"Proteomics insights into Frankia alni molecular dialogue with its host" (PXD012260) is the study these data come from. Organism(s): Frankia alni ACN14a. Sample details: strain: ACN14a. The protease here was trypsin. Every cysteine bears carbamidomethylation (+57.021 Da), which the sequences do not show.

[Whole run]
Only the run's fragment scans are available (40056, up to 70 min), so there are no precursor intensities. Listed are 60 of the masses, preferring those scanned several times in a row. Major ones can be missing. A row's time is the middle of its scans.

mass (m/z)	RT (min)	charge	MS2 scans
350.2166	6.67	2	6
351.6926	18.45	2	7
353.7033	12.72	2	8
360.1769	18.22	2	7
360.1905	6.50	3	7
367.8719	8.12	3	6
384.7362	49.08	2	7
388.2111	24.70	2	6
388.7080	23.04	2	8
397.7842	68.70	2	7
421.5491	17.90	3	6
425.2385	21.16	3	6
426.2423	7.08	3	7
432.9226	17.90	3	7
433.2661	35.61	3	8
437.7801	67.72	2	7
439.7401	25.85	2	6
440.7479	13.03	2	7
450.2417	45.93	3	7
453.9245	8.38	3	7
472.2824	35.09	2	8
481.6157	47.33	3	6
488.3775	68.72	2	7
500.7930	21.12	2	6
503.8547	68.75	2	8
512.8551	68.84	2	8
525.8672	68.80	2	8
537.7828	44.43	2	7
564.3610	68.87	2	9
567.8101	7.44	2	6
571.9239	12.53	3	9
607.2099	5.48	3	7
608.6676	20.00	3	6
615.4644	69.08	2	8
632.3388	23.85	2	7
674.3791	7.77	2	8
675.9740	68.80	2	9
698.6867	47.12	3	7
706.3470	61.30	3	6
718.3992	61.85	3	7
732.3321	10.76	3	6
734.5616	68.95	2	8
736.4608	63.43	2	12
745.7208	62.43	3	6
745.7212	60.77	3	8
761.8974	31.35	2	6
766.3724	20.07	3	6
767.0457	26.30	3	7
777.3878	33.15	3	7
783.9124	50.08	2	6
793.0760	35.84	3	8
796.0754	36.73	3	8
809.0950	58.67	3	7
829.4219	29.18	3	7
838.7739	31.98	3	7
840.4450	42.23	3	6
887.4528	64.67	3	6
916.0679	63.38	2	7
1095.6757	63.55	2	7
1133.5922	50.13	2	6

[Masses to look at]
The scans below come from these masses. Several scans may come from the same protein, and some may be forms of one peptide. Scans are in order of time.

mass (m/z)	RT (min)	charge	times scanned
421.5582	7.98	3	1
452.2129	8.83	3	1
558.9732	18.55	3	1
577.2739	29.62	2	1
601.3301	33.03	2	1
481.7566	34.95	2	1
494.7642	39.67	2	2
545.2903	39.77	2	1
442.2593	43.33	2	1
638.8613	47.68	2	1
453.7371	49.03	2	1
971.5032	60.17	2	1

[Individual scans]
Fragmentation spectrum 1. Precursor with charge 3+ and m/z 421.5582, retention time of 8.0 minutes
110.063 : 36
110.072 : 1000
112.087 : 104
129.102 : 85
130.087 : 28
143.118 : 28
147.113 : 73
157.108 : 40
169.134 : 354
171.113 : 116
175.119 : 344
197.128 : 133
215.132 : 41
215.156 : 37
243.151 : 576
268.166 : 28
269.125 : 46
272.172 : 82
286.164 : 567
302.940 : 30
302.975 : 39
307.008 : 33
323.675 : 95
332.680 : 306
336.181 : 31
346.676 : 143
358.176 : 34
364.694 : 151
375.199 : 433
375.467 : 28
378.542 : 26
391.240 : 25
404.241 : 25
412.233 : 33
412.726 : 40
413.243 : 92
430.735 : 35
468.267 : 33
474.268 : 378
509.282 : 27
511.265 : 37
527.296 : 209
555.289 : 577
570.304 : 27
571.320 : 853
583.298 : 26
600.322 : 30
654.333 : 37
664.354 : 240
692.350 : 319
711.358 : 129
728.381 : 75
Putative peptide: ERPTAHPVAER
Match confidence: almost certain
Fragment ions:
* 110.07 = imm. H
* 112.09 = imm. R-NH3
* 143.12 = internal VA-CO
* 157.11 = y1-H2O
* 169.13 = internal PV-CO
* 171.11 = internal VA
* 175.12 = y1
* 197.13 = internal PV
* 268.17 = internal PVA
* 269.13 = b2-NH3
* 286.16 = y5++
* 346.68 = b6++
* 358.18 = y3-NH3
* 375.20 = y3
* 378.54 = y10+++
* 474.27 = y4
* 527.30 = a5
* 555.29 = b5
* 571.32 = y5
* 664.35 = a6
* 692.35 = b6

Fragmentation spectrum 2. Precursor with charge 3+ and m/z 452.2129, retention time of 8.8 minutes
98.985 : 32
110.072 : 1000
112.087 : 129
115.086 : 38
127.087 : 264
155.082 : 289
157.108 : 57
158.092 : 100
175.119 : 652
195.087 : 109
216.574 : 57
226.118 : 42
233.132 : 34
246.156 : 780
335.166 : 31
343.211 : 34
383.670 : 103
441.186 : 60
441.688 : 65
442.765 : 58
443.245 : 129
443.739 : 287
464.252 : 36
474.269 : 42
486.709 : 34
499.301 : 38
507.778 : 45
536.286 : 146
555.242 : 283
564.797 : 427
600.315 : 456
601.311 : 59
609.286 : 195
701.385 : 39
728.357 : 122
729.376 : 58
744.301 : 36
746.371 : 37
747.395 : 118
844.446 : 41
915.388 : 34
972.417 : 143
Putative peptide: HGYRHDDLDAR
Match confidence: almost certain
Fragment ions:
* 110.07 = imm. H
* 112.09 = imm. R-NH3
* 157.11 = y1-H2O
* 158.09 = y1-NH3
* 175.12 = y1
* 195.09 = b2
* 246.16 = y2
* 383.67 = b6++
* 441.19 = b7++
* 441.69 = b7++ isotope
* 474.27 = y4
* 555.24 = b9++
* 609.29 = y10++

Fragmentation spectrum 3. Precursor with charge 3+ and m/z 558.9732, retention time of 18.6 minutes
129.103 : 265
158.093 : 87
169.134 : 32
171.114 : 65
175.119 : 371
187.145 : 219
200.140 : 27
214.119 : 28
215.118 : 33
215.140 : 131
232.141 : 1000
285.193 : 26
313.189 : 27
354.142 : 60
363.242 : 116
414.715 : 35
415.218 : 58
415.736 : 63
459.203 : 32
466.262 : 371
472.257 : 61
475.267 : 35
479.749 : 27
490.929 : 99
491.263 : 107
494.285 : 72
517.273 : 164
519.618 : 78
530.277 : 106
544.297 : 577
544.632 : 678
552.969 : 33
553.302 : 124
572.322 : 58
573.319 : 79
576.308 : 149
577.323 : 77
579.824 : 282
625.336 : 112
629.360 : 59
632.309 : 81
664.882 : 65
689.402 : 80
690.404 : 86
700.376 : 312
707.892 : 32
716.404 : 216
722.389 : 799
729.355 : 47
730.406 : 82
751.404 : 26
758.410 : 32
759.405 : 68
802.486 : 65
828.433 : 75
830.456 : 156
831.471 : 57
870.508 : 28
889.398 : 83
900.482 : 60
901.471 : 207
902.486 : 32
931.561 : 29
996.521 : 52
Putative peptide: TPARPRPAPVDVADGR
Match confidence: almost certain
Fragment ions:
* 158.09 = y1-NH3
* 171.11 = a2
* 175.12 = y1
* 215.12 = y2-NH3
* 232.14 = y2
* 414.72 = y8++
* 415.74 = b8-NH3++
* 517.27 = y5
* 552.97 = precursor-H2O+++
* 553.30 = precursor-NH3+++
* 579.82 = b11++
* 625.34 = y12++
* 629.36 = b12++
* 632.31 = y6
* 664.88 = b13++
* 722.39 = b14++
* 828.43 = y8
* 830.46 = b8-NH3
* 996.52 = y10

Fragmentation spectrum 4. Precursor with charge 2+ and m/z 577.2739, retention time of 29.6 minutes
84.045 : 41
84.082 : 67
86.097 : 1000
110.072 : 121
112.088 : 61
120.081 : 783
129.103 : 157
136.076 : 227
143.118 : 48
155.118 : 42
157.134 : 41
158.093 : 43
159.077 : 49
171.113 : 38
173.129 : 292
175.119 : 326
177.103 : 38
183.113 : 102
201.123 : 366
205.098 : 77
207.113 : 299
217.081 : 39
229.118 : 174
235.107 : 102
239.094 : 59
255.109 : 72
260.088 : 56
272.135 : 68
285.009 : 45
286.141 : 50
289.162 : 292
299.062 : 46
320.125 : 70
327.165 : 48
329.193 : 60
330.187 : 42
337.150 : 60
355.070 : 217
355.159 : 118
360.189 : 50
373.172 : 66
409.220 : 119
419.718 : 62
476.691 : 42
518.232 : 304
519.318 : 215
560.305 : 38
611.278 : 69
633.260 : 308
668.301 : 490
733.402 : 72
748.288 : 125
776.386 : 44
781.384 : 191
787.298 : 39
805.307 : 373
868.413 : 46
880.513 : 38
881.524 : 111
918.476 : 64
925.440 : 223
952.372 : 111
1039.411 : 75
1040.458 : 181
Putative peptide: LDGSLGSDAYR
Match confidence: highly likely
Fragment ions:
* 86.10 = imm. L/I
* 112.09 = imm. R-NH3
* 136.08 = imm. Y
* 158.09 = y1-NH3
* 175.12 = y1
* 201.12 = a2
* 229.12 = b2
* 260.09 = internal DGS
* 286.14 = b3
* 355.16 = b4-H2O
* 373.17 = b4
* 409.22 = y3
* 611.28 = y5
* 668.30 = y6
* 781.38 = y7
* 868.41 = y8
* 925.44 = y9
* 1040.46 = y10

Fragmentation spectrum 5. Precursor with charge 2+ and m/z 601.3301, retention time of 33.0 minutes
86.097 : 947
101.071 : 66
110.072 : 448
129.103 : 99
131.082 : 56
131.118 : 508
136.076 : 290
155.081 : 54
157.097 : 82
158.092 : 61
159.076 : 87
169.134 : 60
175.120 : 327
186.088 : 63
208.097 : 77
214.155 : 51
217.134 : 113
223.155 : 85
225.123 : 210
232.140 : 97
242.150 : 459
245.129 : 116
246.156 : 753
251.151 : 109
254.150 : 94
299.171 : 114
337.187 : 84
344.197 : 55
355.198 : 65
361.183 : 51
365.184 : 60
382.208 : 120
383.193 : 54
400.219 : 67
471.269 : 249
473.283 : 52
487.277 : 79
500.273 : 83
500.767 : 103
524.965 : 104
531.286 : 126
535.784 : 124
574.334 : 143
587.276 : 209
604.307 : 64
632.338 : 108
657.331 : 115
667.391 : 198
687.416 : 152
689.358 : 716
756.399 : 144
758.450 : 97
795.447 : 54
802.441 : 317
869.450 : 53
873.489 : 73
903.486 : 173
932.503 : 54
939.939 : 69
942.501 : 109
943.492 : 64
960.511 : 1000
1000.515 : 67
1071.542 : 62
Putative peptide: LQGTIGTGLDAR
Match confidence: almost certain
Fragment ions:
* 86.10 = imm. L/I
* 101.07 = imm. Q
* 131.08 = internal GT-CO
* 158.09 = y1-NH3
* 159.08 = internal GT
* 175.12 = y1
* 186.09 = internal QG
* 214.16 = a2
* 225.12 = b2-NH3
* 242.15 = b2
* 246.16 = y2
* 299.17 = b3
* 361.18 = y3
* 382.21 = b4-H2O
* 383.19 = b4-NH3
* 400.22 = b4
* 531.29 = y5
* 535.78 = y11-H2O++
* 632.34 = y6
* 689.36 = y7
* 802.44 = y8
* 903.49 = y9
* 942.50 = y10-H2O
* 943.49 = y10-NH3
* 960.51 = y10
* 1071.54 = y11-NH3

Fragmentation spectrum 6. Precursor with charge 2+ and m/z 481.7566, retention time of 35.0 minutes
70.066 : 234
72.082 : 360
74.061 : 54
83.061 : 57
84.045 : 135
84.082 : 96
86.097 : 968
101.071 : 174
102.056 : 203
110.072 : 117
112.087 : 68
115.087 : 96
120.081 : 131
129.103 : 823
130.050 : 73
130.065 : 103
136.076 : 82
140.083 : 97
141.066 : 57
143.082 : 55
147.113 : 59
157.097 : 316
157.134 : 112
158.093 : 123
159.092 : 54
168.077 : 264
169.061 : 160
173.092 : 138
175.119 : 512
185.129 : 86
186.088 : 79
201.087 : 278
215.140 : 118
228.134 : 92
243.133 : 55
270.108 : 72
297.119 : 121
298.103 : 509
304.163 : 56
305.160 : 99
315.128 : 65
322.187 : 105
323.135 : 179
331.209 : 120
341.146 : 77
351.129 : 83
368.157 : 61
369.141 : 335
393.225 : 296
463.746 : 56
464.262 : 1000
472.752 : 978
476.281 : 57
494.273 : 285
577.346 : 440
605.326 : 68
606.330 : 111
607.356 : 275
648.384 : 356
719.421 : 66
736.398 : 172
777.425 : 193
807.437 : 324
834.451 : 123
Putative peptide: QGEALAAFR
Match confidence: almost certain
Fragment ions:
* 84.05 = imm. E-H2O
* 86.10 = imm. L/I
* 101.07 = a1
* 102.06 = imm. E
* 112.09 = imm. R-NH3
* 115.09 = internal AA-CO
* 120.08 = imm. F
* 143.08 = internal AA
* 157.13 = internal AL-CO
* 158.09 = a2
* 168.08 = b2-H2O
* 169.06 = b2-NH3
* 173.09 = internal EA-CO
* 175.12 = y1
* 185.13 = internal AL
* 186.09 = b2
* 201.09 = internal EA
* 297.12 = b3-H2O
* 298.10 = b3-NH3
* 305.16 = y2-NH3
* 315.13 = b3
* 322.19 = y2
* 368.16 = b4-H2O
* 369.14 = b4-NH3
* 393.23 = y3
* 464.26 = y4
* 472.75 = precursor-H2O++
* 577.35 = y5
* 648.38 = y6
* 777.43 = y7
* 834.45 = y8
Likely also present: GVAEIYGVR, 2+, precursor 482.27. Ions: b2 157.10, b3 228.13, y3 331.21, y4 494.27, y5 607.36, y6 736.40, y7 807.44

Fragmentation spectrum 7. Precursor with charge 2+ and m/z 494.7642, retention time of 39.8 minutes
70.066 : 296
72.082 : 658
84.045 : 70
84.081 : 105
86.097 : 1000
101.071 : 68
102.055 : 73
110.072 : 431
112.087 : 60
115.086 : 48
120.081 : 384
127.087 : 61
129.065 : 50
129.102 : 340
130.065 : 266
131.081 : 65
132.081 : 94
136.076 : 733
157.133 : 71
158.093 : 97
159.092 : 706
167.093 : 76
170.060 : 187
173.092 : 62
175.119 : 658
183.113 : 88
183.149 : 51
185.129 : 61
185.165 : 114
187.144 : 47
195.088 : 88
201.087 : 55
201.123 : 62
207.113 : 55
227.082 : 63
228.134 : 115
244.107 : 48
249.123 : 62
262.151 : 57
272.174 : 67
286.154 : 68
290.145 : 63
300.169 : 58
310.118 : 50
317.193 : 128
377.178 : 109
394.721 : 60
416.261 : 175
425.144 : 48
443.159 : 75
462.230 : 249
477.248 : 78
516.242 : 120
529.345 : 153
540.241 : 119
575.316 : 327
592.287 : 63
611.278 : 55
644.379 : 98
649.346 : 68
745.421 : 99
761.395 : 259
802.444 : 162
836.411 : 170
Putative peptide: WGTDLVAAR
Match confidence: almost certain
Fragment ions:
* 72.08 = imm. V
* 86.10 = imm. L/I
* 112.09 = imm. R-NH3
* 158.09 = y1-NH3
* 159.09 = imm. W
* 175.12 = y1
* 244.11 = b2
* 300.17 = y3-NH3
* 317.19 = y3
* 416.26 = y4
* 529.35 = y5
* 644.38 = y6
* 745.42 = y7
* 802.44 = y8
Likely also present: GAVWLTADR, 2+, precursor 494.76. Ions: b2 129.07, b3 228.13, y2 290.15, y4 462.23, y5 575.32, y6 761.40

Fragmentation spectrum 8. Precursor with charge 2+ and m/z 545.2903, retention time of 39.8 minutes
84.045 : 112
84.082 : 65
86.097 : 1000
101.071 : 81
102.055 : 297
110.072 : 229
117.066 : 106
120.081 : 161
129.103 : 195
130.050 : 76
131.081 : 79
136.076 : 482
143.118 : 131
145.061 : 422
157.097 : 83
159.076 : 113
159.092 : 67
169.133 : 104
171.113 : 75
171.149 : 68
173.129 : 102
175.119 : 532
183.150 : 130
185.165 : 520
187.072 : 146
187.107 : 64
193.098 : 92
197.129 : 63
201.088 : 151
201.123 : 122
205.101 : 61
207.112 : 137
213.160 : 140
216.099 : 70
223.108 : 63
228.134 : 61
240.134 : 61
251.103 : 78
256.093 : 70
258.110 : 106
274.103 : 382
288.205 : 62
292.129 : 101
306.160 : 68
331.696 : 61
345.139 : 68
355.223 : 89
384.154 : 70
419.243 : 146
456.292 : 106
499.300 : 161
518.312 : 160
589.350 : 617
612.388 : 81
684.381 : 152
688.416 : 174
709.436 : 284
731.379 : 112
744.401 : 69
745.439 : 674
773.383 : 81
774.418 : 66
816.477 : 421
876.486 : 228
Putative peptide: SGEAGVAVLMR
Match confidence: almost certain
Fragment ions:
* 84.05 = imm. E-H2O
* 86.10 = imm. L/I
* 102.06 = imm. E
* 117.07 = a2
* 129.10 = internal GV-CO
* 143.12 = internal VA-CO
* 145.06 = b2
* 157.10 = internal GV
* 159.08 = internal GE-CO
* 171.11 = internal VA
* 175.12 = y1
* 185.17 = internal VL-CO
* 187.07 = internal GE
* 201.09 = internal EA
* 213.16 = internal VL
* 228.13 = internal AGV
* 256.09 = b3-H2O
* 258.11 = internal GEA
* 274.10 = b3
* 306.16 = y2
* 345.14 = b4
* 384.15 = b5-H2O
* 419.24 = y3
* 518.31 = y4
* 589.35 = y5
* 688.42 = y6
* 745.44 = y7
* 816.48 = y8

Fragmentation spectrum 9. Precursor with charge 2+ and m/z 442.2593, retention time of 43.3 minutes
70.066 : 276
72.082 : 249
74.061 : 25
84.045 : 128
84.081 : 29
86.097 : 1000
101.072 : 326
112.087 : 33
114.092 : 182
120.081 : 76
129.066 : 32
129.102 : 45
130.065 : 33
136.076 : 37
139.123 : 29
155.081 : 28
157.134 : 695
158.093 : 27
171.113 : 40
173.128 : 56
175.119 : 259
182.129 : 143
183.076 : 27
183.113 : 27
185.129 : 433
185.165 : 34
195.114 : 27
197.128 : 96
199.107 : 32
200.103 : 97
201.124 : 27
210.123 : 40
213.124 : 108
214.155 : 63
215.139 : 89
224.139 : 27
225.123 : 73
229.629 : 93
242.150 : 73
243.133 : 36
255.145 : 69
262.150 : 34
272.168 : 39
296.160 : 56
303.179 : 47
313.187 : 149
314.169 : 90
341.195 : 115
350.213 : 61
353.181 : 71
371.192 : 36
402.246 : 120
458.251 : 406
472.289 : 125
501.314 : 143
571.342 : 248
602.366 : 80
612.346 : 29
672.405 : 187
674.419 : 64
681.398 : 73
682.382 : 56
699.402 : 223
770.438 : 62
Putative peptide: LAQLPWR
Match confidence: almost certain
Fragment ions:
* 70.07 = imm. P
* 84.05 = imm. Q-NH3
* 86.10 = imm. L/I
* 101.07 = imm. Q
* 112.09 = imm. R-NH3
* 157.13 = a2
* 158.09 = y1-NH3
* 175.12 = y1
* 185.13 = b2
* 200.10 = internal AQ
* 214.16 = internal QL-CO
* 242.15 = internal QL
* 296.16 = b3-NH3
* 313.19 = b3
* 458.25 = y3
* 699.40 = y5
* 770.44 = y6
Likely also present: ALELQAPTVVQR, 3+, precursor 442.26. Ions: y2 303.18, b3 314.17, y3 402.25, y4 501.31, y5 602.37

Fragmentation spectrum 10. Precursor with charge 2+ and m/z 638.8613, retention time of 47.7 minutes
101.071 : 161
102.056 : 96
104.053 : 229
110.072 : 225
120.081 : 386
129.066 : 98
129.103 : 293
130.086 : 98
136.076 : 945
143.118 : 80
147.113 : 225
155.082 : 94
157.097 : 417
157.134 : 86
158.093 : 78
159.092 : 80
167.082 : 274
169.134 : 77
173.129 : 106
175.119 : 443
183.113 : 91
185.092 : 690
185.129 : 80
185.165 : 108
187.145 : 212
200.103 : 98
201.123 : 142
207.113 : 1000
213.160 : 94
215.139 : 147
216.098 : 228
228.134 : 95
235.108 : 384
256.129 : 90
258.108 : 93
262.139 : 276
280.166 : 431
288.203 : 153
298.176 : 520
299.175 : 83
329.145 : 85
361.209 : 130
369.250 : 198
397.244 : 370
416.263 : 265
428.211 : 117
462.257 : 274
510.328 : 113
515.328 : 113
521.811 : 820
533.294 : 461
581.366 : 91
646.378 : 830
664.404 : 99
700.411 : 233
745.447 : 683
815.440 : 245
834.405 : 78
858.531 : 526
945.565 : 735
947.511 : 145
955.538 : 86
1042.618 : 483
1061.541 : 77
Putative peptide: YAPSLVIATVDK
Match confidence: almost certain
Fragment ions:
* 129.10 = y1-H2O
* 130.09 = y1-NH3
* 136.08 = imm. Y
* 147.11 = y1
* 157.10 = internal PS-CO
* 157.13 = internal IA-CO
* 167.08 = internal PS-H2O
* 173.13 = internal SL-CO
* 183.11 = internal SL-H2O
* 185.09 = internal PS
* 185.13 = internal IA
* 185.17 = internal LV-CO
* 201.12 = internal SL
* 207.11 = a2
* 213.16 = internal LV
* 235.11 = b2
* 256.13 = internal APS
* 262.14 = y2
* 280.17 = internal PSL-H2O
* 298.18 = internal PSL
* 361.21 = y3
* 397.24 = internal PSLV
* 462.26 = y4
* 510.33 = internal PSLVI
* 521.81 = y10++
* 533.29 = y5
* 581.37 = internal PSLVIA
* 646.38 = y6
* 745.45 = y7
* 858.53 = y8
* 945.57 = y9
* 1042.62 = y10

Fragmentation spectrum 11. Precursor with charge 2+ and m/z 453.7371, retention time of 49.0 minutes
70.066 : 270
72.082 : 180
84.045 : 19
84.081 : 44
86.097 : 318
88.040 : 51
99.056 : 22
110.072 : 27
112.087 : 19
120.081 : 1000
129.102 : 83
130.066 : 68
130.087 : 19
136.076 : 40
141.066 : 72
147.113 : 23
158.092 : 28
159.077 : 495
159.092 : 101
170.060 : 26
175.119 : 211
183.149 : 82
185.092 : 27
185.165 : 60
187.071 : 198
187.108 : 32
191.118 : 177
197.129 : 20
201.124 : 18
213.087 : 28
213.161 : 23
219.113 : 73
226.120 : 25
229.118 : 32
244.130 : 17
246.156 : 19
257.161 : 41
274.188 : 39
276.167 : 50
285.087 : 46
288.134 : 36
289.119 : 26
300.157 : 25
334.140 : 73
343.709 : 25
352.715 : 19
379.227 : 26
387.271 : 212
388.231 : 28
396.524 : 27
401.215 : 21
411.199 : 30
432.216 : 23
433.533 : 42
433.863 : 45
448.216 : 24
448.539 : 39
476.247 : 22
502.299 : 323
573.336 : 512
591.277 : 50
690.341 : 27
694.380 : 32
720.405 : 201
Putative peptide: DAFADLVR
Match confidence: almost certain
Fragment ions:
* 72.08 = imm. V
* 86.10 = imm. L/I
* 88.04 = a1
* 112.09 = imm. R-NH3
* 120.08 = imm. F
* 158.09 = y1-NH3
* 159.08 = a2
* 175.12 = y1
* 185.17 = internal LV-CO
* 187.07 = b2
* 191.12 = internal AF-CO
* 201.12 = internal DL-CO
* 213.16 = internal LV
* 219.11 = internal AF
* 229.12 = internal DL
* 257.16 = y2-NH3
* 274.19 = y2
* 300.16 = internal ADL
* 334.14 = b3
* 387.27 = y3
* 502.30 = y4
* 573.34 = y5
* 720.41 = y6

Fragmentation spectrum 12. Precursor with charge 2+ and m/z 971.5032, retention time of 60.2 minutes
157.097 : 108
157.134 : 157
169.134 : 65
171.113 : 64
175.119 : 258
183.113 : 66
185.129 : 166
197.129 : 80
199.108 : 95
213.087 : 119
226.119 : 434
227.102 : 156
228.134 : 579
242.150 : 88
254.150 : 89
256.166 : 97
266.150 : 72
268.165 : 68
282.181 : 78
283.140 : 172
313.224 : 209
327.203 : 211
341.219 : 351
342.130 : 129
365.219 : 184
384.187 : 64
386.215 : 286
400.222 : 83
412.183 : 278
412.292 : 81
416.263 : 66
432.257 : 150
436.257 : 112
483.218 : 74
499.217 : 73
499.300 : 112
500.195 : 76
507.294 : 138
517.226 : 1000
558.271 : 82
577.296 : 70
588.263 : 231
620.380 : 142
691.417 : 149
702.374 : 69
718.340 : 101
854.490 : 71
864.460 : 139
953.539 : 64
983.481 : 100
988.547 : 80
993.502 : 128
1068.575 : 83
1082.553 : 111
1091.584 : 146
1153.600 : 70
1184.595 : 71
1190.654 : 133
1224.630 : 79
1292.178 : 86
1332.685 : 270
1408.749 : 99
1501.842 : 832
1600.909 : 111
Putative peptide: no confident match

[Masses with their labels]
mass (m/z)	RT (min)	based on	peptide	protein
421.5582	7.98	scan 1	ERPTAHPVAER	Helicase C-terminal domain-containing protein (Q0RU06)
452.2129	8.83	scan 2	HGYRHDDLDAR	Helicase C-terminal domain-containing protein (Q0RU06)
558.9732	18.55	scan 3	TPARPRPAPVDVADGR	Uncharacterized protein (Q0RB61)
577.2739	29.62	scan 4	LDGSLGSDAYR	Helicase C-terminal domain-containing protein (Q0RU06)
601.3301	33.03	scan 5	LQGTIGTGLDAR	Helicase C-terminal domain-containing protein (Q0RU06)
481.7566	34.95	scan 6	QGEALAAFR	Helicase C-terminal domain-containing protein (Q0RU06)
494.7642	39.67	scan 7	WGTDLVAAR	Uncharacterized protein (Q0RB61)
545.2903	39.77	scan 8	SGEAGVAVLMR	Helicase C-terminal domain-containing protein (Q0RU06)
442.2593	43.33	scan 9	LAQLPWR	Helicase C-terminal domain-containing protein (Q0RU06)
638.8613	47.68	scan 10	YAPSLVIATVDK	Helicase C-terminal domain-containing protein (Q0RU06)
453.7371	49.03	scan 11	DAFADLVR	Helicase C-terminal domain-containing protein (Q0RU06)
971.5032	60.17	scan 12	unlabelled	-

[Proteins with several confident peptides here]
- Scans 1, 2, 4, 5, 6, 8, 9, 10 and 11: 9 peptides of Helicase C-terminal domain-containing protein (FRAAL0262, Q0RU06). These scans cover residues 60-67, 204-214, 445-453, 555-577, 721-739, 756-766 and 1039-1049 of its 1340 residues.
- Scans 3 and 7: 2 peptides of Uncharacterized protein (FRAAL6704, Q0RB61). These scans cover residues 377-385 and 707-722 of its 853 residues.